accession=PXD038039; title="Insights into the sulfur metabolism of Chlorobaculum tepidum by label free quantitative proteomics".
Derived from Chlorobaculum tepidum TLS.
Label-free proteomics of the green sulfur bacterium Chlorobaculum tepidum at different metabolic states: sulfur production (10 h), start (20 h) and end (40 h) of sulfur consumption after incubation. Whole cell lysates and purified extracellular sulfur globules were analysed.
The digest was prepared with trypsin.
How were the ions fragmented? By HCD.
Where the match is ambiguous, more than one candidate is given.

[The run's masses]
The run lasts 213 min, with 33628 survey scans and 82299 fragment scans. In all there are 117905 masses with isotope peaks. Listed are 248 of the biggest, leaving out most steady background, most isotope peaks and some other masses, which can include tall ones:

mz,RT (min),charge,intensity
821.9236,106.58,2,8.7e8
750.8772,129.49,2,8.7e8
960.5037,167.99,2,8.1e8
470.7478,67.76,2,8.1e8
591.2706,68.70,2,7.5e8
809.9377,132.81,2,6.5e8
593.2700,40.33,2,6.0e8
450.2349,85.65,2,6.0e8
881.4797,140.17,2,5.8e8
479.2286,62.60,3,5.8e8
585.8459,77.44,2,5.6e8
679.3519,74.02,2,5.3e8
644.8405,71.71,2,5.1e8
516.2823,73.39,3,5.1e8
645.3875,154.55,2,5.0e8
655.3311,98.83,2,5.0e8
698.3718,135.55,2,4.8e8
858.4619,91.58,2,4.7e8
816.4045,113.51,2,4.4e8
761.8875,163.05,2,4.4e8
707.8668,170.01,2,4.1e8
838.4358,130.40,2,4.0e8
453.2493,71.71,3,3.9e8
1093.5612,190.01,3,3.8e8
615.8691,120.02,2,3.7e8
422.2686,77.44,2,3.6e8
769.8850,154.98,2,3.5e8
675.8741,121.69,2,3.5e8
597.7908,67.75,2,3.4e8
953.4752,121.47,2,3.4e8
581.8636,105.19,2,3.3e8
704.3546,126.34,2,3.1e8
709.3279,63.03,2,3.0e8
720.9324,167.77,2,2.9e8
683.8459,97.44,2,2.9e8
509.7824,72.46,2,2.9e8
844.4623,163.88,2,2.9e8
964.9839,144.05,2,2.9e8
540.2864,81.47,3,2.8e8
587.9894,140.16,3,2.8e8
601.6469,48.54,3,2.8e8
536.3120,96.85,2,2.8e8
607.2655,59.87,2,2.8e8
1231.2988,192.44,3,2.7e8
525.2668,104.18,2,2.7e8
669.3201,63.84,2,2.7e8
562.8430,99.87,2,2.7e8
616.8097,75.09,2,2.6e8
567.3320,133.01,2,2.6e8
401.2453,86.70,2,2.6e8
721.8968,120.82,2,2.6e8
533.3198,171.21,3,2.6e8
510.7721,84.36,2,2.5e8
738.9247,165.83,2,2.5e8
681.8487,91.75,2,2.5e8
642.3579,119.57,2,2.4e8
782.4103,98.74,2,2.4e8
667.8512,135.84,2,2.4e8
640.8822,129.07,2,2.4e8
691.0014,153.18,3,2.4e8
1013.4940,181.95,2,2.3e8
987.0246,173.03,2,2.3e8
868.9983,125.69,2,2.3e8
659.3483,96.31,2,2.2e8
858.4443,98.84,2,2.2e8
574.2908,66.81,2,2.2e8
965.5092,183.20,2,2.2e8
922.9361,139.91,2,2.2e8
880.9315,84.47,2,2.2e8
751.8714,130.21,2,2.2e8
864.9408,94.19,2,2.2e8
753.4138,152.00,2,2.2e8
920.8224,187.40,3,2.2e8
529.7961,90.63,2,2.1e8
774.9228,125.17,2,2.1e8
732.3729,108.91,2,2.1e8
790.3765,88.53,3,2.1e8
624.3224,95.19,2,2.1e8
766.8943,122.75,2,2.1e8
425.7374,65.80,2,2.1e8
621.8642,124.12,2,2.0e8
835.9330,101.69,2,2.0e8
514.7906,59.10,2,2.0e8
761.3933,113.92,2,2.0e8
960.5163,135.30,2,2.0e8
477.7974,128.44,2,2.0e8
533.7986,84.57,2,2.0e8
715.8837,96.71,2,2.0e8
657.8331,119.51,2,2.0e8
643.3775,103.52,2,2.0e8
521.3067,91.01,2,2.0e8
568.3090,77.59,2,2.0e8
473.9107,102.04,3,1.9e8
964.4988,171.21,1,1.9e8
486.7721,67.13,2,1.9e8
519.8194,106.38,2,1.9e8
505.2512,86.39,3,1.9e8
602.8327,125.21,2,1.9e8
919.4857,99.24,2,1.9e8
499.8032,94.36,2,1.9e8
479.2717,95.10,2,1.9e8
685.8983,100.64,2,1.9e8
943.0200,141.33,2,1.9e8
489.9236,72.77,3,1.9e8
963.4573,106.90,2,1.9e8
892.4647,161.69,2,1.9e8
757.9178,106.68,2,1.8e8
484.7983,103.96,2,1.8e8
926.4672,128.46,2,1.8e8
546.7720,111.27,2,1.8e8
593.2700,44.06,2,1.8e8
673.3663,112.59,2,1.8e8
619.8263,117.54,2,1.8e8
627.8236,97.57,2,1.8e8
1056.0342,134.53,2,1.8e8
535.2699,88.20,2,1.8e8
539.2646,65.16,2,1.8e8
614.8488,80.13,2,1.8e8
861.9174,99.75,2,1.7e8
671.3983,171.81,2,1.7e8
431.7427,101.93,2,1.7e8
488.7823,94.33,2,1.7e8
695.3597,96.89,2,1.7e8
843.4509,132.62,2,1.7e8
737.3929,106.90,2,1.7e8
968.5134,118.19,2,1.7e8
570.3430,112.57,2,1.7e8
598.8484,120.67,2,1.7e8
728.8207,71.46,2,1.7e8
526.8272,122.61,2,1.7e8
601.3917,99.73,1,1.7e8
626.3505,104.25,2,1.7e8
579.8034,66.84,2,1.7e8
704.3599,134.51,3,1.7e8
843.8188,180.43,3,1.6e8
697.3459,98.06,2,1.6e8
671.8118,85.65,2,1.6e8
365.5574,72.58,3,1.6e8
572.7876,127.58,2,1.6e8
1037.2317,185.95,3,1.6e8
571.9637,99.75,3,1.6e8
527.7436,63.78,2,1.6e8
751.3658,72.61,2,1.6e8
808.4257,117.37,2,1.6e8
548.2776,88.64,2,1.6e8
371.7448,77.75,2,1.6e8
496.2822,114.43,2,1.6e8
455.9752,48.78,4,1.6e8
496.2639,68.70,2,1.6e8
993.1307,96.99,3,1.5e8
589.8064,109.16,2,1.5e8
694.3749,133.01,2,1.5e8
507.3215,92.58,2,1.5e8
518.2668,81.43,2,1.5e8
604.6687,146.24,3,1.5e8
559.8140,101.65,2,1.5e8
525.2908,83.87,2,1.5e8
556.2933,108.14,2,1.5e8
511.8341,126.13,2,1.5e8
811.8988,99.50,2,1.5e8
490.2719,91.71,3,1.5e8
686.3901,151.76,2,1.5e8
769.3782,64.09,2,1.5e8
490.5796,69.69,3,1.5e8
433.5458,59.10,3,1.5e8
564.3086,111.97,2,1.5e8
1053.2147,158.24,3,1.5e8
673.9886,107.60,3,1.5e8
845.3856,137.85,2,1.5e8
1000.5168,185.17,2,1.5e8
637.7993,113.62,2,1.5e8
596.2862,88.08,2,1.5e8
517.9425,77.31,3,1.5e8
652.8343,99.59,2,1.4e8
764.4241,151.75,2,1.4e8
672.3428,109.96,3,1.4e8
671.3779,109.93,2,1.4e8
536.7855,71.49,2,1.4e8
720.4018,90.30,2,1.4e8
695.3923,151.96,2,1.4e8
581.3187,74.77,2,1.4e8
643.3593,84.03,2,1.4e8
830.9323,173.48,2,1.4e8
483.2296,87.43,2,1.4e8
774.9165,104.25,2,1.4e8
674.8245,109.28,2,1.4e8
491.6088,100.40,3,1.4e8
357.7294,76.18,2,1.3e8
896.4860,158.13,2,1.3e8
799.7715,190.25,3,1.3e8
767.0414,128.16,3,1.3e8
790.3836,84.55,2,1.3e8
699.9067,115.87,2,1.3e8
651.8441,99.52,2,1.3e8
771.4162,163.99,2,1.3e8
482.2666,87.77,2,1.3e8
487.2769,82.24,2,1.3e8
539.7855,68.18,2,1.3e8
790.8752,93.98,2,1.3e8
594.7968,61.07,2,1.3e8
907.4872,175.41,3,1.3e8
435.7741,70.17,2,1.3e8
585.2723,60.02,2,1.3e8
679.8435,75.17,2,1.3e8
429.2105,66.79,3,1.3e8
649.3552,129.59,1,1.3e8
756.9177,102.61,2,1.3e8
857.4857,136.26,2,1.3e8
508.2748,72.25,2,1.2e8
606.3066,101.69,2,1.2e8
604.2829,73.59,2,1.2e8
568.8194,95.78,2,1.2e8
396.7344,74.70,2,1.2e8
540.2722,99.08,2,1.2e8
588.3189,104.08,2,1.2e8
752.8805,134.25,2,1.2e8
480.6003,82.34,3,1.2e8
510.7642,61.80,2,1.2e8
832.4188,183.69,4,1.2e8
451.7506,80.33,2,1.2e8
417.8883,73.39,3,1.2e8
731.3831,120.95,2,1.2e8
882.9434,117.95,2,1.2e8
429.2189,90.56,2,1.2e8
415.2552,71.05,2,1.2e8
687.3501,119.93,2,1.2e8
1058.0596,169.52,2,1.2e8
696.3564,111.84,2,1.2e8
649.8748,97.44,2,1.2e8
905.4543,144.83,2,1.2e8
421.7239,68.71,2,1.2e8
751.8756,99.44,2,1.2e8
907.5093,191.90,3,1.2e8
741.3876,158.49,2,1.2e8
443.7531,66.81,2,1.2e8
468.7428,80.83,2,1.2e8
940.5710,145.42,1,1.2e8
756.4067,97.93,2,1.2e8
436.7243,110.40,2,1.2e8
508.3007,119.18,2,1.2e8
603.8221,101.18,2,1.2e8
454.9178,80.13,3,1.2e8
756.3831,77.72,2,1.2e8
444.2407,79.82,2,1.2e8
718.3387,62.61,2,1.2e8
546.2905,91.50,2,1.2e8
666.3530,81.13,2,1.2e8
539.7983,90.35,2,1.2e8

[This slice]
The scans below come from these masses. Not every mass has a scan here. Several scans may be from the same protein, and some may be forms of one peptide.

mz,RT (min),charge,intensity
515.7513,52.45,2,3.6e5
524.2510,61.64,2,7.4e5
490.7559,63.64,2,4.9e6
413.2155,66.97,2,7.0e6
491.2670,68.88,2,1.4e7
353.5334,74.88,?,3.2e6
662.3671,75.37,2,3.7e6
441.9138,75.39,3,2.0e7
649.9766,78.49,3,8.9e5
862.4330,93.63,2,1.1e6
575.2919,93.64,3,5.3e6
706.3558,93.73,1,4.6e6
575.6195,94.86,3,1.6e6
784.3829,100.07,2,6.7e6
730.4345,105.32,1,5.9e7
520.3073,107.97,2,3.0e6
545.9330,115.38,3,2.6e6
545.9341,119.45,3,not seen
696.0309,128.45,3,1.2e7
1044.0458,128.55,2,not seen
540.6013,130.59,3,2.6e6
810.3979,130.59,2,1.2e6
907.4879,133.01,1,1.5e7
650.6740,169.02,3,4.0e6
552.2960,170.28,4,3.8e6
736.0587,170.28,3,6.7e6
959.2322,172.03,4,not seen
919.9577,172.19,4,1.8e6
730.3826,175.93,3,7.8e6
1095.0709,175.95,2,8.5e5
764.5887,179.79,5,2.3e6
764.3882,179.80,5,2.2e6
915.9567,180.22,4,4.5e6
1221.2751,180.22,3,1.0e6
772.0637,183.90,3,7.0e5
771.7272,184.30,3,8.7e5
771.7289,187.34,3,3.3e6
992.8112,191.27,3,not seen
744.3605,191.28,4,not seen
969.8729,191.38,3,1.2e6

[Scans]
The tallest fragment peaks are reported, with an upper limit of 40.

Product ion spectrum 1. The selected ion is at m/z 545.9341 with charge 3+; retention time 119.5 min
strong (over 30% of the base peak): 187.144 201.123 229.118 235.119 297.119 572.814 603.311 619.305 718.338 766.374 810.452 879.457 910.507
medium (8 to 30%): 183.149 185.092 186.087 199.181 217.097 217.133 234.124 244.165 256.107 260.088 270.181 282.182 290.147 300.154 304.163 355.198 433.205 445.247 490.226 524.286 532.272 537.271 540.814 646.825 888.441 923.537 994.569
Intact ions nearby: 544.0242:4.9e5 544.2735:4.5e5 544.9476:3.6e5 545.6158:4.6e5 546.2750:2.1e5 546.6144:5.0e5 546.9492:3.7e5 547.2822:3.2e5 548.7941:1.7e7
Ion assignments: y(5) = 537.271; y(8) = 910.507; y(9)^2 = 524.286; y(10)^2 = 572.814; y(2)-NH3 = 201.123; y(10)-CH4SO^2 = 540.814; a(2) = 234.124
Match: NFDDPHFIIM[Oxidation]ATAK (prob. 90%)
Protein: DNA gyrase subunit A (gyrA, Q8KG27)

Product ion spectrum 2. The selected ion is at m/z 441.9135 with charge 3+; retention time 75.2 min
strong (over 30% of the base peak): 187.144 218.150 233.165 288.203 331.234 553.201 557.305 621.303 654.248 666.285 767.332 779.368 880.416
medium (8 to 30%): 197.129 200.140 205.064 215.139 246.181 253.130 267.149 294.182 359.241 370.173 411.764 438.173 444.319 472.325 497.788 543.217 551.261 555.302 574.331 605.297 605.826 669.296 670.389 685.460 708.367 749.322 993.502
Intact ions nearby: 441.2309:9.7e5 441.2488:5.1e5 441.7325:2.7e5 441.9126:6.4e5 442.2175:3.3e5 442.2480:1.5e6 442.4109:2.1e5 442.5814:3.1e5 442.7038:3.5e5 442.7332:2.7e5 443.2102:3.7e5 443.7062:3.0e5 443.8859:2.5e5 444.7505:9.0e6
Ion assignments: y(2) = 218.150; y(3) = 331.234; y(4) = 444.319; y(6) = 685.460; y(7)^2 = 411.764; y(9)^2 = 497.788; y(10)^2 = 555.302; y(11)^2 = 605.826; b(2) = 215.139; b(7) = 767.332; b(8) = 880.416; b(9) = 993.502; y(2)-H2O = 200.140; b(2)-H2O = 197.129; b(7)-H2O = 749.322; a(2) = 187.144; int GDHQ = 438.173
Match: LTDGDHQIILAK (prob. 99%)
Protein: DNA gyrase subunit A (gyrA, Q8KG27)

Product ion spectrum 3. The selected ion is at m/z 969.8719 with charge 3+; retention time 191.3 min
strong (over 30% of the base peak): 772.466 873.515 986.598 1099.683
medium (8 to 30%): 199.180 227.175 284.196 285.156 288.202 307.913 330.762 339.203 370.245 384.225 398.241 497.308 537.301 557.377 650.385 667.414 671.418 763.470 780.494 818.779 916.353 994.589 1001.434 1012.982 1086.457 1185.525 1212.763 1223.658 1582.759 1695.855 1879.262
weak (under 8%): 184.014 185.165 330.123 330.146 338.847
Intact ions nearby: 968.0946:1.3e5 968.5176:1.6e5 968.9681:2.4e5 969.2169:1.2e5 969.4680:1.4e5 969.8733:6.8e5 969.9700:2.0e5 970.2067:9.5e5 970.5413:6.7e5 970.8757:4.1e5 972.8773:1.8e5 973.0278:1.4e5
Ion assignments: y(2) = 288.202; y(5) = 557.377; y(6) = 671.418; y(7) = 772.466; y(8) = 873.515; y(9) = 986.598; y(10) = 1099.683; y(11) = 1212.763; b(3) = 285.156; b(4) = 398.241; b(5) = 497.308; b(7) = 667.414; b(8) = 780.494; b(10) = 994.589; b(12) = 1223.658; b(15) = 1582.759; b(16) = 1695.855; y(3)-NH3 = 370.245; b(6)-NH3 = 537.301; b(7)-NH3 = 650.385; b(8)-NH3 = 763.470; int LL-CO = 199.180; int LL = 227.175; int GLL = 284.196; int GNLV = 384.225
Match: IGNLVGLLDVNDEDDLIIITTNGIVIR (prob. 99%)
Protein: DNA gyrase subunit A (gyrA, Q8KG27)

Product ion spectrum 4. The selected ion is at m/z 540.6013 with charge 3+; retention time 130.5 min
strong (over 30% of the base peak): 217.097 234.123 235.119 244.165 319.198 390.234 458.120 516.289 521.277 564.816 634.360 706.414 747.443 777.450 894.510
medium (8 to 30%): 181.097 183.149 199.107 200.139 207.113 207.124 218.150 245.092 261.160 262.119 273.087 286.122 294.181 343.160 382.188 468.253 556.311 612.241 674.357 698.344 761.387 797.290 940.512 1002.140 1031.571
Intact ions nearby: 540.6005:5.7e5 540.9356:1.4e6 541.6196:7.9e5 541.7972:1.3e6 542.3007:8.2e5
Compared with scan 1, this peptide measures about 16.00 Da lighter. Moved by the same mass, divided by the ion's charge: that scan's y(5) to 521.277, y(8) to 894.510, y(9)^2 to 516.289, y(10)^2 to 564.816.
Ion assignments: y(2) = 218.150; y(3) = 319.198; y(4) = 390.234; y(5) = 521.277; y(6) = 634.360; y(7) = 747.443; y(8) = 894.510; y(9) = 1031.571; y(9)^2 = 516.289; y(10)^2 = 564.816; b(2) = 262.119; y(2)-H2O = 200.139; b(2)-NH3 = 245.092; a(2) = 234.123; int PH-CO = 207.124; int PH = 235.119; int FI = 261.160; int PHF = 382.188
Match: NFDDPHFIIMATAK (prob. 99%)
Protein: DNA gyrase subunit A (gyrA, Q8KG27)

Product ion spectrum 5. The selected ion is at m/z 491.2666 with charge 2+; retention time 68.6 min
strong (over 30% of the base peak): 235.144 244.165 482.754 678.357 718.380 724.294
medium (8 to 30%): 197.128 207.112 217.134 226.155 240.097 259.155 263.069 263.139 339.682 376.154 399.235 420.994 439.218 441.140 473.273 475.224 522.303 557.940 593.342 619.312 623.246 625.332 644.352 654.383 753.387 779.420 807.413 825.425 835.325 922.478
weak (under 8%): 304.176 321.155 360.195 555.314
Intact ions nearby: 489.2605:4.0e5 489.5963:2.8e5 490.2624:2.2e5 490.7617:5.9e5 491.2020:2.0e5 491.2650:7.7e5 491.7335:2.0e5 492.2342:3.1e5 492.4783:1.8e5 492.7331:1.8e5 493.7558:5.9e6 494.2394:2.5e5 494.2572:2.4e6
Ion assignments: y(6) = 678.357; y(6)^2 = 339.682; y(7) = 825.425; b(2) = 304.176; b(6) = 644.352; b(7) = 807.413; y(2)-NH3 = 321.155; a(7) = 779.420; precursor-NH3^2 = 482.754
Match: RFPVSGYR (prob. 99%)
Protein: DNA gyrase subunit A (gyrA, Q8KG27)

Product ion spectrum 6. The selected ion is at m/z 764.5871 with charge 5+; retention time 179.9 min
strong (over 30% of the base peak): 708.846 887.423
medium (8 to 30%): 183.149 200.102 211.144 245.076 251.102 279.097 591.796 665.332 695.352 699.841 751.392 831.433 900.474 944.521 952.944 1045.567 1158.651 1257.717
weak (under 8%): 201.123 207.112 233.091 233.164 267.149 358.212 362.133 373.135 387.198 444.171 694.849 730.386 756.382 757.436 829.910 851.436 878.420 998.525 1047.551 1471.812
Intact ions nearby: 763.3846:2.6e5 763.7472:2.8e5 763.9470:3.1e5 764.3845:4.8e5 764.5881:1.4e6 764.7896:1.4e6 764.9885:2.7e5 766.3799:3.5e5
Ion assignments: y(6) = 730.386; y(7) = 831.433; y(8) = 944.521; y(9) = 1045.567; y(10) = 1158.651; y(11) = 1257.717; y(13) = 1471.812; y(16)^2 = 900.474; b(3) = 387.198; b(10)^2 = 591.796; b(11)^2 = 665.332; b(12)^2 = 708.846; b(14)^2 = 829.910; b(15)^2 = 887.423; b(16)^2 = 952.944; b(12)-H2O^2 = 699.841; b(13)-H2O^2 = 756.382; b(15)-H2O^2 = 878.420; int AQ = 200.102; int SI = 201.123; int ED = 245.076; int QED = 373.135; int AQED = 444.171
Match: RTELRPQEGDFSIEDMIAQEDVVITITHEGFIK picked at isotope +2 (prob. 85%); or other (prob. 15%)
Protein: DNA gyrase subunit A (gyrA, Q8KG27)

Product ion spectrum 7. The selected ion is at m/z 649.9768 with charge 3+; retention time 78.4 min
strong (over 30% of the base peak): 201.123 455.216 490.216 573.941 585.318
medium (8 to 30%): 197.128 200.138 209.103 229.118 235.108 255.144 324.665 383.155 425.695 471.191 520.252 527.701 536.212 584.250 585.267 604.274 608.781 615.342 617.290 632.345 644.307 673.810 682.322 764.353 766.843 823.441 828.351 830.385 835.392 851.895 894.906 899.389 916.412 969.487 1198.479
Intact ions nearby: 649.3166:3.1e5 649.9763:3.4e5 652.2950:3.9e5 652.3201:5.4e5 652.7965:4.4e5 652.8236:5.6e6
Ion assignments: y(5)^2 = 324.665; y(7)^2 = 425.695; y(8)^2 = 490.216; y(11)^2 = 682.322; y(15)^3 = 573.941; b(2) = 229.118; y(11)-NH3^2 = 673.810; y(13)-NH3^2 = 766.843; y(15)-NH3^2 = 851.895; y(16)-NH3^2 = 916.412; a(2) = 201.123; precursor-NH3^3 = 644.307
Match: VEGIADIRDESDREGMR (prob. 90%)
Protein: DNA gyrase subunit A (gyrA, Q8KG27)

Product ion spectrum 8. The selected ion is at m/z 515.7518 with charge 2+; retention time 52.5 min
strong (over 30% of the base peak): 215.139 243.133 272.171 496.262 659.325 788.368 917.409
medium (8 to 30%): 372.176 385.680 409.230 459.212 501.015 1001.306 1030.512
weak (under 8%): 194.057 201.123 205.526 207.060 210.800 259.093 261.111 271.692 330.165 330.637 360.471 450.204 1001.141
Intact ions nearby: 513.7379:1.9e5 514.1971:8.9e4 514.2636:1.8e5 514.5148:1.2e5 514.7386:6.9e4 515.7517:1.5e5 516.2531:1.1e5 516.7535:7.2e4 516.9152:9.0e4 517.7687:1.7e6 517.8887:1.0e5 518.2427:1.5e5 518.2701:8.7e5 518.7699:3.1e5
Ion assignments: y(2) = 272.171; y(3) = 409.230; y(4) = 496.262; y(5) = 659.325; y(5)^2 = 330.165; y(6) = 788.368; y(7) = 917.409; y(7)^2 = 459.212; b(2) = 243.133; b(3) = 372.176; y(6)-H2O^2 = 385.680; y(7)-H2O^2 = 450.204; a(2) = 215.139; int EE = 259.093
Match: LEEYSHPR (prob. 99%)
Protein: DNA gyrase subunit A (gyrA, Q8KG27)

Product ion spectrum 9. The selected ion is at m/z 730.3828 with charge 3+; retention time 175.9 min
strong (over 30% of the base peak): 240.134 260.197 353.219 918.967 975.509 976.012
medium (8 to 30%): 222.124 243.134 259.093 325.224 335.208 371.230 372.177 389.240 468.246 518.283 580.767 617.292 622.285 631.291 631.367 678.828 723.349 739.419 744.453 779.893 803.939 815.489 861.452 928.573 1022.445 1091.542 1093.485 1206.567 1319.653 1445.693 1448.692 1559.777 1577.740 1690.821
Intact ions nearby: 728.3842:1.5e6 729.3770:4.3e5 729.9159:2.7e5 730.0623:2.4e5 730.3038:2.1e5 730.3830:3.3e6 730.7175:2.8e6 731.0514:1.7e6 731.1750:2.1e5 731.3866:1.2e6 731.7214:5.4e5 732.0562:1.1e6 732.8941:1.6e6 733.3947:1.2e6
Ion assignments: y(2) = 260.197; y(3) = 389.240; y(4) = 518.283; y(5) = 631.367; y(6) = 744.453; y(7) = 815.489; y(8) = 928.573; y(12)^2 = 739.419; y(13)^2 = 803.939; y(14)^2 = 861.452; y(15)^2 = 918.967; y(16)^2 = 975.509; b(2) = 240.134; b(3) = 353.219; b(4) = 468.246; b(9)^2 = 580.767; b(10)^2 = 631.291; b(12) = 1445.693; b(12)^2 = 723.349; b(13)^2 = 779.893; y(3)-H2O = 371.230; b(2)-H2O = 222.124; b(3)-H2O = 335.208; b(10)-H2O^2 = 622.285; b(11)-H2O^2 = 678.828; a(3) = 325.224; int IE = 243.134; int EE = 259.093; int IEE = 372.177; y(16)^2 iso1 = 976.012
Match: [Gln->pyro-Glu]-QKIDDEYRETLALIEELK (prob. 99%)
Protein: DNA gyrase subunit A (gyrA, Q8KG27)

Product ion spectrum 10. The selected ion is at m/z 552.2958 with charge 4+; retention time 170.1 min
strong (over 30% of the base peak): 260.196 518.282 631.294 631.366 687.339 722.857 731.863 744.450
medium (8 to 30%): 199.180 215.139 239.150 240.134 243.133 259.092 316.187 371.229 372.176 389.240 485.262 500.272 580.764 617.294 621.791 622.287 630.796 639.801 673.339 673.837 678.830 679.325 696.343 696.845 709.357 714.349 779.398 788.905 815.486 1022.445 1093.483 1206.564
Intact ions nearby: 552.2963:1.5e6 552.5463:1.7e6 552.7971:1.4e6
Against scan 9, this peptide measures about 17.03 Da heavier. Recurring here: scan 9's y(2), y(3), y(4), y(5), y(6) and y(7). Moved by the same mass, divided by the ion's charge: scan 9's b(10)^2 to 639.801, b(12)^2 to 731.863.
Ion assignments: y(2) = 260.196; y(3) = 389.240; y(4) = 518.282; y(5) = 631.366; y(5)^2 = 316.187; y(6) = 744.450; y(7) = 815.486; b(10)^2 = 639.801; b(11)^2 = 696.343; b(12)^2 = 731.863; y(3)-H2O = 371.229; y(4)-H2O = 500.272; b(2)-H2O = 239.150; b(2)-NH3 = 240.134; b(9)-NH3^2 = 580.764; b(10)-H2O^2 = 630.796; b(10)-NH3^2 = 631.294; b(11)-H2O^2 = 687.339; b(12)-H2O^2 = 722.857; b(13)-H2O^2 = 779.398; int TL = 215.139; int IE = 243.133; int EE = 259.092; int IEE = 372.176; int LIEE = 485.262; b(11)^2 iso1 = 696.845
Match: QKIDDEYRETLALIEELK (prob. 90%)
Protein: DNA gyrase subunit A (gyrA, Q8KG27)

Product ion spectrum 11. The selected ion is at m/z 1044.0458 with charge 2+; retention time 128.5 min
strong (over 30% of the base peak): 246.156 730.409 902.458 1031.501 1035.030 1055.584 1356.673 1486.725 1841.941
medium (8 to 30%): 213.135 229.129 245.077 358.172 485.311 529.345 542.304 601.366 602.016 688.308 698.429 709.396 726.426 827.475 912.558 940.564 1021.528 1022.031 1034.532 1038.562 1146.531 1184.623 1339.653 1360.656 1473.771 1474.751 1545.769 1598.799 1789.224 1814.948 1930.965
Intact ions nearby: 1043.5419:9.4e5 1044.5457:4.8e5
Ion assignments: y(2) = 246.156; y(5) = 601.366; y(6) = 730.409; y(8) = 902.458; y(9) = 1031.501; y(10) = 1146.531; y(12) = 1360.656; b(5) = 542.304; b(7) = 726.426; b(8) = 827.475; b(9) = 940.564; b(10) = 1055.584; b(11) = 1184.623; b(13) = 1356.673; b(15) = 1598.799; y(2)-NH3 = 229.129; y(3)-NH3 = 358.172; b(7)-NH3 = 709.396; b(10)-NH3 = 1038.562; b(13)-NH3 = 1339.653; a(7) = 698.429; a(9) = 912.558; precursor-H2O^2 = 1034.532; precursor-NH3^2 = 1035.030; int DE = 245.077
Match: RTGINAITIDEGDELIEAR picked at isotope +1 (prob. 99%)
Protein: DNA gyrase subunit A (gyrA, Q8KG27)

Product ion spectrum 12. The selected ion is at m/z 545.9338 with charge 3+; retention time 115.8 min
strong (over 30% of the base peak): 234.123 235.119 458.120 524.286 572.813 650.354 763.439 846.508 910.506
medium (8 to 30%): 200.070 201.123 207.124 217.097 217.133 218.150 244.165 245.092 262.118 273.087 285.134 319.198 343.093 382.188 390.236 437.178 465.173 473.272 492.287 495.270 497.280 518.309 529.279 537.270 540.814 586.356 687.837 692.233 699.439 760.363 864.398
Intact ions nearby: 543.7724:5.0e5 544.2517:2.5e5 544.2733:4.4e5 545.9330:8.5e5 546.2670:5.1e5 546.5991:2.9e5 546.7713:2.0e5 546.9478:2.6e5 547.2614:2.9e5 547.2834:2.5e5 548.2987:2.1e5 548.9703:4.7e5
Same precursor as scan 1, but 4 min earlier. Recurring here: scan 1's y(5), y(8), y(9)^2 and y(10)^2.
Ion assignments: y(2) = 218.150; y(3) = 319.198; y(4) = 390.236; y(5) = 537.270; y(6) = 650.354; y(7) = 763.439; y(8) = 910.506; y(9)^2 = 524.286; y(10)^2 = 572.813; y(12)^2 = 687.837; b(2) = 262.118; b(7)^2 = 437.178; y(2)-NH3 = 201.123; y(5)-CH4SO = 473.272; y(6)-CH4SO = 586.356; y(7)-CH4SO = 699.439; y(8)-CH4SO = 846.508; y(9)-CH4SO^2 = 492.287; y(10)-CH4SO^2 = 540.814; b(2)-NH3 = 245.092; a(2) = 234.123; int PH-CO = 207.124; int PH = 235.119; int HF = 285.134; int PHF = 382.188; int DDPH = 465.173; int PHFI = 495.270
Match: NFDDPHFIIM[Oxidation]ATAK (prob. 99%)
Protein: DNA gyrase subunit A (gyrA, Q8KG27)

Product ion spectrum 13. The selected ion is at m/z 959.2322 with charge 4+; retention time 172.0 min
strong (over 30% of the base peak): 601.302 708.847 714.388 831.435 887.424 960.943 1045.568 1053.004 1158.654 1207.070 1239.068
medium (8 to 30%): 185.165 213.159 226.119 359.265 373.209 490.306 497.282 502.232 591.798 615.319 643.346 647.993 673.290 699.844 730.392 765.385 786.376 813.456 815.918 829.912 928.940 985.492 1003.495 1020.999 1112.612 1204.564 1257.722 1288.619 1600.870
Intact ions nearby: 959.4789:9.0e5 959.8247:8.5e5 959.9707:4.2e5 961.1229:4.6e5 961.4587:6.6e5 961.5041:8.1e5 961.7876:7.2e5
Ion assignments: y(6) = 730.392; y(7) = 831.435; y(9) = 1045.568; y(10) = 1158.654; y(11) = 1257.722; y(14) = 1600.870; b(10)^2 = 591.798; b(12)^2 = 708.847; b(13)^2 = 765.385; b(14)^2 = 829.912; b(15)^2 = 887.424; b(16)^2 = 960.943; b(18)^2 = 1053.004; b(21)^2 = 1239.068; b(12)-H2O^2 = 699.844; int VI-CO = 185.165; int VI = 213.159; int PQ = 226.119
Match: RTELRPQEGDFSIEDM[Oxidation]IAQEDVVITITHEGFIK picked at isotope +1 (prob. 90%)
Protein: DNA gyrase subunit A (gyrA, Q8KG27)

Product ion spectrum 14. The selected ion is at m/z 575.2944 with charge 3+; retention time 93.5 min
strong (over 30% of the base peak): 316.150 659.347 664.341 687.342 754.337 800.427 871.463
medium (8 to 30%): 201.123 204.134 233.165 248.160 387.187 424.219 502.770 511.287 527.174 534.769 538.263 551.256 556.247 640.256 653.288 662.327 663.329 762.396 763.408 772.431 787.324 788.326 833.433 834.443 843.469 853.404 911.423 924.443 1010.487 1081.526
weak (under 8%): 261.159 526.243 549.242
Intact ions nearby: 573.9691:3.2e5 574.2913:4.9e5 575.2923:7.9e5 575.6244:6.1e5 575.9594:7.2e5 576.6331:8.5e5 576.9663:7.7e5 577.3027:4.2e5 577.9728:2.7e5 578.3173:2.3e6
Ion assignments: y(2) = 204.134; y(4) = 424.219; y(5) = 538.263; y(6) = 653.288; y(7) = 754.337; y(8) = 853.404; y(9) = 924.443; b(6) = 687.342; b(7) = 800.427; b(8) = 871.463; b(5)-H2O = 556.247; a(6) = 659.347; a(7) = 772.431; a(8) = 843.469; int SL = 201.123; int VTD = 316.150; int AVTD = 387.187
Match: RNDTSLLAVTDNGYGK (prob. 99%)
Protein: DNA gyrase subunit A (gyrA, Q8KG27)

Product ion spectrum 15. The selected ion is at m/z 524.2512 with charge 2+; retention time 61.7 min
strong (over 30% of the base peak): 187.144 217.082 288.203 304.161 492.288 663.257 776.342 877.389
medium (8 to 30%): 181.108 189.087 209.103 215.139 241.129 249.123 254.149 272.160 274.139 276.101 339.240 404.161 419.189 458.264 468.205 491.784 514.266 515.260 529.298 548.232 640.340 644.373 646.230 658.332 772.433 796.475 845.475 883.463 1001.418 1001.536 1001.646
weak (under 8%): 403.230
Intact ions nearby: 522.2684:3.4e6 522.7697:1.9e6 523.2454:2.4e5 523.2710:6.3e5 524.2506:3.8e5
Ion assignments: y(2) = 304.161; y(3) = 419.189; y(4) = 548.232; y(5) = 663.257; y(6) = 776.342; y(7) = 877.389; b(3) = 272.160; y(5)-NH3 = 646.230; b(3)-H2O = 254.149; int IT-CO = 187.144; int IT = 215.139
Match: GITLDEDER (prob. 99%)
Protein: DNA gyrase subunit A (gyrA, Q8KG27)
Likely also present: M[Oxidation]QQLQDLR [z=2] - b(2) = 276.101; y(2) = 288.203; y(3) = 403.230; b(3) = 404.161; y(5) = 644.373; y(6) = 772.433

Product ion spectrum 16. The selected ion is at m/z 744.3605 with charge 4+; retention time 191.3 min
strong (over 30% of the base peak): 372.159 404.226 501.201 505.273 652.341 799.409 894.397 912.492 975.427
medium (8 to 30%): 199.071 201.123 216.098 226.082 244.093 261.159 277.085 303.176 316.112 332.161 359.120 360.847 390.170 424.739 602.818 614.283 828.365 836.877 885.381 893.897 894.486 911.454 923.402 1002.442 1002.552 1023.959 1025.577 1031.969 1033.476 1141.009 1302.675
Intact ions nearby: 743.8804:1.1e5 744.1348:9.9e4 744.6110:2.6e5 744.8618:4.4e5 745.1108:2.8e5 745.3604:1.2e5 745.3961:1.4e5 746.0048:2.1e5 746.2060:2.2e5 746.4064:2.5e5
Ion assignments: y(3) = 303.176; y(4) = 404.226; y(5) = 505.273; y(6) = 652.341; y(7) = 799.409; y(8) = 912.492; y(9) = 1025.577; y(11) = 1302.675; b(2) = 244.093; b(3) = 359.120; b(7) = 885.381; b(14)^2 = 836.877; b(15)^2 = 893.897; b(16)^2 = 975.427; b(17)^2 = 1031.969; y(8)-H2O = 894.486; b(2)-H2O = 226.082; b(14)-NH3^2 = 828.365; a(2) = 216.098; int FI = 261.159; b(15)^2 iso1 = 894.397
Match: NEDFIEHMFIASTHNYILFFTTAGR (prob. 99%)
Protein: DNA gyrase subunit A (gyrA, Q8KG27)

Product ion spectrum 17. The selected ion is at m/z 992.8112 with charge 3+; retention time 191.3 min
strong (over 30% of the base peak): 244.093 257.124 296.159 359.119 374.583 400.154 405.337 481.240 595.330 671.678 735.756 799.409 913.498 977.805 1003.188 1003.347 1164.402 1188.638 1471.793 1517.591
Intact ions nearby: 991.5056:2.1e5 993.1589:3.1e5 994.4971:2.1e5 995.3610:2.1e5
Ion assignments: y(7) = 799.409; y(10) = 1188.638; b(2) = 244.093; b(3) = 359.119
Match: NEDFIEHMFIASTHNYILFFTTAGR picked at isotope +2 (prob. 50%); or NEDFIEHMFIASTHN[Deamidated]YILFFTTAGR picked at isotope +1 (prob. 10%); or other (prob. 40%)
Protein: DNA gyrase subunit A (gyrA, Q8KG27), if the peptide is right

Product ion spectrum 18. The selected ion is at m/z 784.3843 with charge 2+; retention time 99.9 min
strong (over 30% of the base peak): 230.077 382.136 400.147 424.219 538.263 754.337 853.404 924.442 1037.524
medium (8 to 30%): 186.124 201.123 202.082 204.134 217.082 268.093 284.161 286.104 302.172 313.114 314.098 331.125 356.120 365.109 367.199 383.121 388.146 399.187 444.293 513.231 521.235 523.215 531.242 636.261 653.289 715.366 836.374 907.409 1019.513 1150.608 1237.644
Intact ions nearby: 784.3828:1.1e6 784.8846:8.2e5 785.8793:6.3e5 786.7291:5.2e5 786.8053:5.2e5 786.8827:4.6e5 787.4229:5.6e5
Against scan 14, this peptide measures about 156.11 Da lighter. Recurring here: scan 14's y(2), y(4), y(5), y(6), y(7), y(8) and y(9). Moved by the same mass: that scan's b(6) to 531.242 (b(5) here), b(8) to 715.366 (b(7) here).
Ion assignments: y(2) = 204.134; y(3) = 367.199; y(4) = 424.219; y(5) = 538.263; y(6) = 653.289; y(7) = 754.337; y(8) = 853.404; y(9) = 924.442; y(10) = 1037.524; y(11) = 1150.608; y(12) = 1237.644; b(2) = 230.077; b(3) = 331.125; b(5) = 531.242; b(7) = 715.366; y(2)-H2O = 186.124; y(5)-NH3 = 521.235; y(6)-NH3 = 636.261; y(8)-NH3 = 836.374; y(9)-NH3 = 907.409; y(10)-H2O = 1019.513; b(3)-H2O = 313.114; b(3)-NH3 = 314.098; b(4)-H2O = 400.147; b(5)-H2O = 513.231; a(2) = 202.082; int SL = 201.123; int DT = 217.082; int TSL-H2O = 284.161; int TSL = 302.172; int TDNG = 388.146
Match: NDTSLLAVTDNGYGK (prob. 99%)
Protein: DNA gyrase subunit A (gyrA, Q8KG27)

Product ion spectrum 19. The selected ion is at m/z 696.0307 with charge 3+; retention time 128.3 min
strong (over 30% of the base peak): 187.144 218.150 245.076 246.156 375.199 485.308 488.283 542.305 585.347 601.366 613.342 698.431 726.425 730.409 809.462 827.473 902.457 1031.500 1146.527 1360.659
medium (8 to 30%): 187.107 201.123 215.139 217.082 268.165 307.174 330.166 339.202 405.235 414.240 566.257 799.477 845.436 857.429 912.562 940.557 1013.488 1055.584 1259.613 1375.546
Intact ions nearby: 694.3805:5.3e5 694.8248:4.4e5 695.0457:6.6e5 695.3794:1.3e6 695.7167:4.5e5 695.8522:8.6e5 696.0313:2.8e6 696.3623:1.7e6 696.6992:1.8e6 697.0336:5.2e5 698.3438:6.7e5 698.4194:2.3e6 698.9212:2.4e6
Ion assignments: y(2) = 246.156; y(3) = 375.199; y(4) = 488.283; y(5) = 601.366; y(6) = 730.409; y(7) = 845.436; y(8) = 902.457; y(9) = 1031.500; y(10) = 1146.527; y(11) = 1259.613; y(12) = 1360.659; b(5) = 542.305; b(6) = 613.342; b(6)^2 = 307.174; b(7) = 726.425; b(8) = 827.473; b(8)^2 = 414.240; b(9) = 940.557; b(10) = 1055.584; y(9)-H2O = 1013.488; b(8)-H2O = 809.462; b(8)-H2O^2 = 405.235; a(6) = 585.347; a(7) = 698.431; a(8) = 799.477; a(9) = 912.562; int IT-CO = 187.144; int IT = 215.139; int DE-CO = 217.082; int DE = 245.076; int TID = 330.166
Match: RTGINAITIDEGDELIEAR (prob. 99%)
Protein: DNA gyrase subunit A (gyrA, Q8KG27)

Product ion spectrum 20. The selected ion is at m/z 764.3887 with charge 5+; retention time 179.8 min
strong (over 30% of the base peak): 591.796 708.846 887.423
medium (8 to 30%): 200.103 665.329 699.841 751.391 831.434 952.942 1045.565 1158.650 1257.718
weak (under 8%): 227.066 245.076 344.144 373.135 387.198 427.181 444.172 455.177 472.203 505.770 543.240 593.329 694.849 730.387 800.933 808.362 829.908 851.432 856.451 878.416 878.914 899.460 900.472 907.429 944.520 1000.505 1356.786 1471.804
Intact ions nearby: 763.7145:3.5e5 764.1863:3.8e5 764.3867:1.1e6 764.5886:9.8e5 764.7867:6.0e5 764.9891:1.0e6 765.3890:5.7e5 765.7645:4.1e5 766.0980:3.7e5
Ion assignments: y(5) = 593.329; y(6) = 730.387; y(7) = 831.434; y(8) = 944.520; y(9) = 1045.565; y(10) = 1158.650; y(11) = 1257.718; y(12) = 1356.786; y(13) = 1471.804; y(14)^2 = 800.933; y(16)^2 = 900.472; b(3) = 387.198; b(8)^2 = 505.770; b(10)^2 = 591.796; b(11)^2 = 665.329; b(12)^2 = 708.846; b(14)^2 = 829.908; b(15)^2 = 887.423; b(16)^2 = 952.942; y(15)-NH3^2 = 856.451; b(12)-H2O^2 = 699.841; b(15)-H2O^2 = 878.416; b(15)-NH3^2 = 878.914; int AQ = 200.103; int ED-H2O = 227.066; int ED = 245.076; int EDV = 344.144; int QED = 373.135; int AQED = 444.172; int QEDV = 472.203
Match: RTELRPQEGDFSIEDMIAQEDVVITITHEGFIK picked at isotope +1 (prob. 99%)
Protein: DNA gyrase subunit A (gyrA, Q8KG27)

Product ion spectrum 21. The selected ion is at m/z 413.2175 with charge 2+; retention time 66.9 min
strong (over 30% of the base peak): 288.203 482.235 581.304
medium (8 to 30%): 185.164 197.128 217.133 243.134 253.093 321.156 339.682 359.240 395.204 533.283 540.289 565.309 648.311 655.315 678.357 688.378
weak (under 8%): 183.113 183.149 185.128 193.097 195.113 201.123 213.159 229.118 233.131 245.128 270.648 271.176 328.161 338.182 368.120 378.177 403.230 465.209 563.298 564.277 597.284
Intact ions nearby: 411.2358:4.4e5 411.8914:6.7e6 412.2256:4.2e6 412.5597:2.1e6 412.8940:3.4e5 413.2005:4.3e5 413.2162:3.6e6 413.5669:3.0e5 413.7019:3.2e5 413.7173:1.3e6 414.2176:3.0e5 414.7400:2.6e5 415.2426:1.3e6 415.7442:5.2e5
Ion assignments: y(2) = 338.182; y(3) = 395.204; y(4) = 482.235; y(5) = 581.304; y(6) = 678.357; y(6)^2 = 339.682; b(2) = 245.128; y(2)-NH3 = 321.156; y(3)-NH3 = 378.177; y(4)-NH3 = 465.209; y(5)-H2O = 563.298; y(5)-NH3 = 564.277; a(2) = 217.133; int PV = 197.128
Match: FPVSGYR (prob. 99%)
Protein: DNA gyrase subunit A (gyrA, Q8KG27)

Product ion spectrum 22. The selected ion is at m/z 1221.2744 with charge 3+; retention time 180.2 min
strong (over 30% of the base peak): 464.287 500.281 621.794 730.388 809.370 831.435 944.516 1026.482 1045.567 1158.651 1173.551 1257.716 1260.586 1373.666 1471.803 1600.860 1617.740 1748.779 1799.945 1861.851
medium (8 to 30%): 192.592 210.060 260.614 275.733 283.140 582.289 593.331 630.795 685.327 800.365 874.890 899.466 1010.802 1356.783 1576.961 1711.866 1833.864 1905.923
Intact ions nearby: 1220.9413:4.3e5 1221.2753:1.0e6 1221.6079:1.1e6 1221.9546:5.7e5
Ion assignments: y(4) = 464.287; y(5) = 593.331; y(6) = 730.388; y(7) = 831.435; y(8) = 944.516; y(9) = 1045.567; y(10) = 1158.651; y(11) = 1257.716; y(12) = 1356.783; y(13) = 1471.803; y(14) = 1600.860; y(16) = 1799.945; b(4) = 500.281; b(9) = 1026.482; b(10) = 1173.551; b(11) = 1260.586; b(11)^2 = 630.795; b(12) = 1373.666; b(14) = 1617.740; b(14)^2 = 809.370; b(15) = 1748.779; b(15)^2 = 874.890; b(16) = 1861.851; y(15)-NH3 = 1711.866; b(11)-H2O^2 = 621.794; b(14)-H2O^2 = 800.365; a(16) = 1833.864
Match: TELRPQEGDFSIEDMIAQEDVVITITHEGFIK picked at isotope +1 (prob. 99%)
Protein: DNA gyrase subunit A (gyrA, Q8KG27)

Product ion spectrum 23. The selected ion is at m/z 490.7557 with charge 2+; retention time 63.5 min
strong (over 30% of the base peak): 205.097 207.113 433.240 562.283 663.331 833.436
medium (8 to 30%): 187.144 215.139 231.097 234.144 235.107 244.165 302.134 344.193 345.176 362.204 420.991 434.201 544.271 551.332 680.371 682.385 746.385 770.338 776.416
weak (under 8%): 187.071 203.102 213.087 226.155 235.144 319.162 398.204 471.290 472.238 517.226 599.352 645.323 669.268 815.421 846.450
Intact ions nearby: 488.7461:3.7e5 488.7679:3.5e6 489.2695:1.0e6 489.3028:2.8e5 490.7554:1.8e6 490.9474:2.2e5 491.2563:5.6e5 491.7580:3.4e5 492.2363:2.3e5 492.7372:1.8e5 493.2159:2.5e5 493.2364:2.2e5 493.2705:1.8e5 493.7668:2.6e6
Ion assignments: y(2) = 234.144; y(3) = 362.204; y(4) = 433.240; y(5) = 562.283; y(6) = 663.331; y(7) = 776.416; y(8) = 833.436; b(2) = 205.097; y(3)-H2O = 344.193; y(3)-NH3 = 345.176; y(5)-H2O = 544.271; y(6)-H2O = 645.323; y(8)-H2O = 815.421; int LT-CO = 187.144; int TE-CO = 203.102; int TE-H2O = 213.087; int LT = 215.139; int TE = 231.097; int TEA = 302.134
Match: FGLTEAQSK (prob. 99%)
Protein: DNA gyrase subunit A (gyrA, Q8KG27)

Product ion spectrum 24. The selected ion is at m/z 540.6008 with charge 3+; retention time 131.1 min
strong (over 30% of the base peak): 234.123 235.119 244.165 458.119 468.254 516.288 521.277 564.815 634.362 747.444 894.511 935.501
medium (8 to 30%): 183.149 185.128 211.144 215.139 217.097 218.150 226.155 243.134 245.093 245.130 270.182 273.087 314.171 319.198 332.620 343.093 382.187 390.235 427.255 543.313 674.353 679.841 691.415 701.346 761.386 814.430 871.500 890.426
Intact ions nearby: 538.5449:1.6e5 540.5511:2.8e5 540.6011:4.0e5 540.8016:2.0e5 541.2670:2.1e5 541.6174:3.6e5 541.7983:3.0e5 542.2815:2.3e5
Same precursor as scan 4. Shared peaks include that scan's y(3), y(4), y(5), y(6), y(7), y(8), y(9)^2 and y(10)^2.
Ion assignments: y(2) = 218.150; y(3) = 319.198; y(4) = 390.235; y(5) = 521.277; y(6) = 634.362; y(7) = 747.444; y(8) = 894.511; y(9)^2 = 516.288; y(10)^2 = 564.815; y(12)^2 = 679.841; b(2)-NH3 = 245.093; a(2) = 234.123; int PH = 235.119; int IM = 245.130; int PHF = 382.187
Match: NFDDPHFIIMATAK (prob. 99%)
Protein: DNA gyrase subunit A (gyrA, Q8KG27)
Likely also present: VKLPFM[Oxidation]ESMGLEPK [z=3] - y(2) = 244.165; y(5) = 543.313; y(6) = 674.353; y(7) = 761.386; y(8) = 890.426

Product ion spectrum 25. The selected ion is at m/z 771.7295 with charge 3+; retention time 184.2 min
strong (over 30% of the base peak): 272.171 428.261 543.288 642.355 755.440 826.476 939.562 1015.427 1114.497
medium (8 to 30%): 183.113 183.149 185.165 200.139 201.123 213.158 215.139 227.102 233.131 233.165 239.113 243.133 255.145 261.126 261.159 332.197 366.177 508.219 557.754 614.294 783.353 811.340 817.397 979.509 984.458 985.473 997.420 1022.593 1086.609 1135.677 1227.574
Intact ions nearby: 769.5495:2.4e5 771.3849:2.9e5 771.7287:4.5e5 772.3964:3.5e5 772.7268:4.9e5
Ion assignments: y(2) = 272.171; y(4) = 428.261; y(5) = 543.288; y(6) = 642.355; y(7) = 755.440; y(8) = 826.476; y(9) = 939.562; b(2) = 239.113; b(7) = 811.340; b(9) = 1015.427; b(9)^2 = 508.219; b(10) = 1114.497; b(10)^2 = 557.754; b(11) = 1227.574; b(11)^2 = 614.294; y(2)-NH3 = 255.145; y(10)-CH4SO = 1022.593; y(11)-CH4SO = 1135.677; b(9)-H2O = 997.420; int VI-CO = 185.165; int VI = 213.158; int IM[Oxidation]-CO = 233.131; int IM[Oxidation] = 261.126
Match: HTPMQDTFGVIM[Oxidation]LALVDGVPR (prob. 99%)
Protein: DNA gyrase subunit A (gyrA, Q8KG27)

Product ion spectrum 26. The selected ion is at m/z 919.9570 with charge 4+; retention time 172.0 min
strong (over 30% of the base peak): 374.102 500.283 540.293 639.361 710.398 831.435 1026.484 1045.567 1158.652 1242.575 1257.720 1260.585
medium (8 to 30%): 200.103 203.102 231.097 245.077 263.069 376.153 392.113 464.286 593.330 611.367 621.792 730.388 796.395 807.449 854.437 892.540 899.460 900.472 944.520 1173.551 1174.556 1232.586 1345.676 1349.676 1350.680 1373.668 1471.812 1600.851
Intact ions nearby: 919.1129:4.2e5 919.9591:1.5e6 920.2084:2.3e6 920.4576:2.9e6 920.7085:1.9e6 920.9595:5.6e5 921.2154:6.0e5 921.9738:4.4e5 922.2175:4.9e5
Ion assignments: y(4) = 464.286; y(5) = 593.330; y(6) = 730.388; y(7) = 831.435; y(8) = 944.520; y(9) = 1045.567; y(10) = 1158.652; y(11) = 1257.720; y(13) = 1471.812; y(14) = 1600.851; y(16)^2 = 900.472; b(2) = 231.097; b(4) = 500.283; b(7) = 854.437; b(9) = 1026.484; b(10) = 1173.551; b(11) = 1260.585; b(12) = 1373.668; b(11)-H2O = 1242.575; b(11)-H2O^2 = 621.792; a(2) = 203.102; a(11) = 1232.586; a(12) = 1345.676; int AQ = 200.103; int ED = 245.077; int DM[Oxidation] = 263.069; int EDM[Oxidation]-H2O = 374.102; int DM[Oxidation]I = 376.153; int EDM[Oxidation] = 392.113; b(10) iso1 = 1174.556
Match: TELRPQEGDFSIEDM[Oxidation]IAQEDVVITITHEGFIK (prob. 99%)
Protein: DNA gyrase subunit A (gyrA, Q8KG27)

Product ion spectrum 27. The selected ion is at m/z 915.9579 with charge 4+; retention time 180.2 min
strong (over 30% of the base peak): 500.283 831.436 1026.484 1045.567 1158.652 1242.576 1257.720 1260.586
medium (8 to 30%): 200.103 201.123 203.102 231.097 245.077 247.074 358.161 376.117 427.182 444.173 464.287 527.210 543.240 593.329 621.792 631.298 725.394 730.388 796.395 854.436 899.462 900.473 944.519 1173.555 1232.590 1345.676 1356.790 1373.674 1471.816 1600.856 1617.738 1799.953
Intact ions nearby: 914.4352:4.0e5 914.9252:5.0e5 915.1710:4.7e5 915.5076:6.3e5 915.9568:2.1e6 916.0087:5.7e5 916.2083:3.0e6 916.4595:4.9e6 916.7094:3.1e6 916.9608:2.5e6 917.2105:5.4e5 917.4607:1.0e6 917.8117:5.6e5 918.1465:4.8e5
Compared with scan 26, this peptide measures about 16.00 Da lighter. Shared peaks include that scan's y(7), y(8), y(9), y(10), y(11), y(13), y(14) and y(16)^2.
Ion assignments: y(4) = 464.287; y(5) = 593.329; y(6) = 730.388; y(7) = 831.436; y(8) = 944.519; y(9) = 1045.567; y(10) = 1158.652; y(11) = 1257.720; y(12) = 1356.790; y(13) = 1471.816; y(14) = 1600.856; y(16) = 1799.953; y(16)^2 = 900.473; b(2) = 231.097; b(4) = 500.283; b(6) = 725.394; b(7) = 854.436; b(9) = 1026.484; b(10) = 1173.555; b(11) = 1260.586; b(12) = 1373.674; b(14) = 1617.738; b(11)-H2O = 1242.576; b(11)-H2O^2 = 621.792; a(2) = 203.102; a(11) = 1232.590; a(12) = 1345.676; int AQ = 200.103; int SI = 201.123; int ED = 245.077; int DM = 247.074; int IED = 358.161; int EDM = 376.117; int AQED = 444.173; int PQEGD = 527.210
Match: TELRPQEGDFSIEDMIAQEDVVITITHEGFIK (prob. 99%)
Protein: DNA gyrase subunit A (gyrA, Q8KG27)

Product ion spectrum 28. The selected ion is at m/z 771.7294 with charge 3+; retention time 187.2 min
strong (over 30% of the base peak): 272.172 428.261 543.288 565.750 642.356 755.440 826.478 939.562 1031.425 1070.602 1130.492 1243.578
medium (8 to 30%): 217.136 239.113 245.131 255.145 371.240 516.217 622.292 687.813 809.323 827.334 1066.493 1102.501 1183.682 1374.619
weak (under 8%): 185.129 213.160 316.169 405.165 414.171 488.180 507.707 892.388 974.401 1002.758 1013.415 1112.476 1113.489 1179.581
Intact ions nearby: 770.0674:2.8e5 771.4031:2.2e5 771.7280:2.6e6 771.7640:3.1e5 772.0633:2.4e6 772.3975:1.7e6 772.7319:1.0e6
The same precursor as scan 25, but 3 min later. A modification may sit on another residue here, which would move the fragments between the two sites. Shared peaks include that scan's b(2), y(2), y(4), y(5), y(6), y(7), y(8) and y(9).
Ion assignments: y(2) = 272.172; y(3) = 371.240; y(4) = 428.261; y(5) = 543.288; y(6) = 642.356; y(7) = 755.440; y(8) = 826.478; y(9) = 939.562; y(10) = 1070.602; y(11) = 1183.682; b(2) = 239.113; b(7) = 827.334; b(7)^2 = 414.171; b(8) = 974.401; b(9) = 1031.425; b(9)^2 = 516.217; b(10) = 1130.492; b(10)^2 = 565.750; b(11) = 1243.578; b(11)^2 = 622.292; b(12) = 1374.619; b(12)^2 = 687.813; y(2)-NH3 = 255.145; b(7)-H2O = 809.323; b(7)-H2O^2 = 405.165; b(9)-H2O = 1013.415; b(9)-NH3^2 = 507.707; b(10)-CH4SO = 1066.493; b(10)-H2O = 1112.476; b(11)-CH4SO = 1179.581; a(10) = 1102.501; int LA = 185.129; int VI = 213.160; int IM-CO = 217.136; int IM = 245.131; int MLA = 316.169; int PM[Oxidation]QD = 488.180; b(10)-H2O iso1 = 1113.489
Match: HTPM[Oxidation]QDTFGVIMLALVDGVPR (prob. 99%)
Protein: DNA gyrase subunit A (gyrA, Q8KG27)

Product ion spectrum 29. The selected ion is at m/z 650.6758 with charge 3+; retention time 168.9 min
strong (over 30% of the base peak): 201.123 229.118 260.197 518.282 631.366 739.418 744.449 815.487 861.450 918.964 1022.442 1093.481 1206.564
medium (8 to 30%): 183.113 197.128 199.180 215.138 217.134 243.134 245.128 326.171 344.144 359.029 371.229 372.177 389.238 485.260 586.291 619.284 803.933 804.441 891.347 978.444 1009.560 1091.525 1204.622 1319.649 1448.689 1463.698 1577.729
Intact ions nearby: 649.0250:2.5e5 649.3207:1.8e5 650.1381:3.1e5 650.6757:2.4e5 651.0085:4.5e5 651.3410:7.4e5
Against scan 10, this peptide measures about 256.15 Da lighter. Shared peaks include scan 10's y(2), y(3), y(4), y(5), y(6) and y(7).
Ion assignments: y(2) = 260.197; y(3) = 389.238; y(4) = 518.282; y(5) = 631.366; y(6) = 744.449; y(7) = 815.487; y(12)^2 = 739.418; y(13)^2 = 803.933; y(14)^2 = 861.450; y(15)^2 = 918.964; b(2) = 229.118; b(3) = 344.144; b(8) = 1022.442; b(10) = 1206.564; b(11) = 1319.649; y(3)-H2O = 371.229; a(2) = 201.123; int TL-H2O = 197.128; int TL = 215.138; int IE = 243.134; int IEE = 372.177; int LIEE = 485.260; y(13)^2 iso1 = 804.441
Match: IDDEYRETLALIEELK (prob. 99%)
Protein: DNA gyrase subunit A (gyrA, Q8KG27)

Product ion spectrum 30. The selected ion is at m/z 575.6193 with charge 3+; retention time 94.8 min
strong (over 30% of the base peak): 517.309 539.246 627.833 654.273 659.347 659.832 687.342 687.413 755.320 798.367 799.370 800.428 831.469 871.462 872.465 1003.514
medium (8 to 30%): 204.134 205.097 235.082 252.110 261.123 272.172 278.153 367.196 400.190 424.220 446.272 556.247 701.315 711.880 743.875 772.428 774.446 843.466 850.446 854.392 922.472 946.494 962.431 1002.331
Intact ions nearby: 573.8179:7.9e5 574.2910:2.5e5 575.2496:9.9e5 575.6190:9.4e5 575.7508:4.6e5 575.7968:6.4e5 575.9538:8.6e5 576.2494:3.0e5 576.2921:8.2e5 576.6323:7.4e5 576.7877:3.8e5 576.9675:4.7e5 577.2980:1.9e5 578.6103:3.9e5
Against scan 14, this peptide measures about 0.97 Da heavier. Recurring here: that scan's b(6), b(7), b(8), y(2) and y(4). Moved by the same mass: scan 14's y(5) to 539.246, y(6) to 654.273, y(7) to 755.320, y(8) to 854.392.
Ion assignments: y(2) = 204.134; y(3) = 367.196; y(4) = 424.220; y(5) = 539.246; y(6) = 654.273; y(7) = 755.320; y(8) = 854.392; b(6) = 687.342; b(7) = 800.428; b(8) = 871.462; b(5)-H2O = 556.247; a(6) = 659.347; a(7) = 772.428; a(8) = 843.466; b(8) iso1 = 872.465
Match: RNDTSLLAVTDN[Deamidated]GYGK (prob. 99%)
Protein: DNA gyrase subunit A (gyrA, Q8KG27)

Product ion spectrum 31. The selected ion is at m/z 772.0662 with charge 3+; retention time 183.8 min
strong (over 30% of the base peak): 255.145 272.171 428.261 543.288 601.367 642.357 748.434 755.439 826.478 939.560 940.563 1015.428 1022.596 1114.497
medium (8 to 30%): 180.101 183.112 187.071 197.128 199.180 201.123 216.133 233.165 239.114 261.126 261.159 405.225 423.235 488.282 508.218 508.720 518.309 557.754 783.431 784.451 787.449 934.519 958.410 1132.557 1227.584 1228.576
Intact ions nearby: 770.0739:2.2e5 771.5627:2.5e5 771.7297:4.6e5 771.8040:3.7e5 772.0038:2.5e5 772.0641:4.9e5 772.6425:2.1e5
Ion assignments: y(2) = 272.171; y(4) = 428.261; y(5) = 543.288; y(6) = 642.357; y(7) = 755.439; y(8) = 826.478; y(9) = 939.560; b(2) = 239.114; b(8) = 958.410; b(9) = 1015.428; b(9)^2 = 508.218; b(10) = 1114.497; b(10)^2 = 557.754; b(11) = 1227.584; y(2)-NH3 = 255.145; y(8)-NH3^2 = 405.225; y(10)-CH4SO = 1022.596; int VP = 197.128; int IM[Oxidation] = 261.126; b(9)^2 iso1 = 508.720; y(9) iso1 = 940.563
Match: HTPMQDTFGVIM[Oxidation]LALVDGVPR picked at isotope +1 (prob. 99%)
Protein: DNA gyrase subunit A (gyrA, Q8KG27)

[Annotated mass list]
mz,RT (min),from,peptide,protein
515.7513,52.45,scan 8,LEEYSHPR,gyrA
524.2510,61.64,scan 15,GITLDEDER,gyrA
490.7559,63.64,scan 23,FGLTEAQSK,gyrA
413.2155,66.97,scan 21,FPVSGYR,gyrA
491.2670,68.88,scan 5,RFPVSGYR,gyrA
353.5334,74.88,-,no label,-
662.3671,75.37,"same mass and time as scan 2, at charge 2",LTDGDHQIILAK,gyrA
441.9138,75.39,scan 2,LTDGDHQIILAK,gyrA
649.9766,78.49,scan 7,VEGIADIRDESDREGMR,gyrA
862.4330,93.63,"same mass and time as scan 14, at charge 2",RNDTSLLAVTDNGYGK,gyrA
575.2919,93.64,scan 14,RNDTSLLAVTDNGYGK,gyrA
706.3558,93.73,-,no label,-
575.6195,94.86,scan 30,RNDTSLLAVTDN[Deamidated]GYGK,gyrA
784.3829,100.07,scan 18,NDTSLLAVTDNGYGK,gyrA
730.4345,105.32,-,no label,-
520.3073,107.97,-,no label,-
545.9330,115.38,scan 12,NFDDPHFIIM[Oxidation]ATAK,gyrA
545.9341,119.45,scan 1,NFDDPHFIIM[Oxidation]ATAK,gyrA
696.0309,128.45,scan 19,RTGINAITIDEGDELIEAR,gyrA
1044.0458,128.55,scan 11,RTGINAITIDEGDELIEAR picked at isotope +1,gyrA
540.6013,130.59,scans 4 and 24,NFDDPHFIIMATAK,gyrA
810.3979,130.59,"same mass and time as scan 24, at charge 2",NFDDPHFIIMATAK,gyrA
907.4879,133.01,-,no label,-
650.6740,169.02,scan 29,IDDEYRETLALIEELK,gyrA
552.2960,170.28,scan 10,QKIDDEYRETLALIEELK,gyrA
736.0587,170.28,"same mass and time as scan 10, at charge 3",QKIDDEYRETLALIEELK,gyrA
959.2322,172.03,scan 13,RTELRPQEGDFSIEDM[Oxidation]IAQEDVVITITHEGFIK picked at isotope +1,gyrA
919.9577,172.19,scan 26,TELRPQEGDFSIEDM[Oxidation]IAQEDVVITITHEGFIK,gyrA
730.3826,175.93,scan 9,[Gln->pyro-Glu]-QKIDDEYRETLALIEELK,gyrA
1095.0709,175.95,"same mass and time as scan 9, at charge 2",[Gln->pyro-Glu]-QKIDDEYRETLALIEELK,gyrA
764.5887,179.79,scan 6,RTELRPQEGDFSIEDMIAQEDVVITITHEGFIK picked at isotope +2,gyrA
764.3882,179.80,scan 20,RTELRPQEGDFSIEDMIAQEDVVITITHEGFIK picked at isotope +1,gyrA
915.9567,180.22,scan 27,TELRPQEGDFSIEDMIAQEDVVITITHEGFIK,gyrA
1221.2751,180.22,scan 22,TELRPQEGDFSIEDMIAQEDVVITITHEGFIK picked at isotope +1,gyrA
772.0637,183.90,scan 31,HTPMQDTFGVIM[Oxidation]LALVDGVPR picked at isotope +1,gyrA
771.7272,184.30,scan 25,HTPMQDTFGVIM[Oxidation]LALVDGVPR,gyrA
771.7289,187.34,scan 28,HTPM[Oxidation]QDTFGVIMLALVDGVPR,gyrA
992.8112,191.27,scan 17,NEDFIEHMFIASTHNYILFFTTAGR picked at isotope +2 (only a guess),"gyrA, if the peptide is right"
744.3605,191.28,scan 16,NEDFIEHMFIASTHNYILFFTTAGR,gyrA
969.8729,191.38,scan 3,IGNLVGLLDVNDEDDLIIITTNGIVIR,gyrA

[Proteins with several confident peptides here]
- Scans 1, 2, 3, 4, 5, 6, 7, 8, 9, 10, 11, 12, 13, 14, 15, 16, 18, 19, 20, 21, 22, 23, 24, 25, 26, 27, 28, 29, 30 and 31: 18 peptides of DNA gyrase subunit A (gyrA, Q8KG27). These scans cover residues 284-300, 321-341, 412-420, 436-453, 482-522, 538-562, 603-616, 624-662, 687-695, 704-719 and 745-771 of its 826 residues. Scan 17 may belong here too.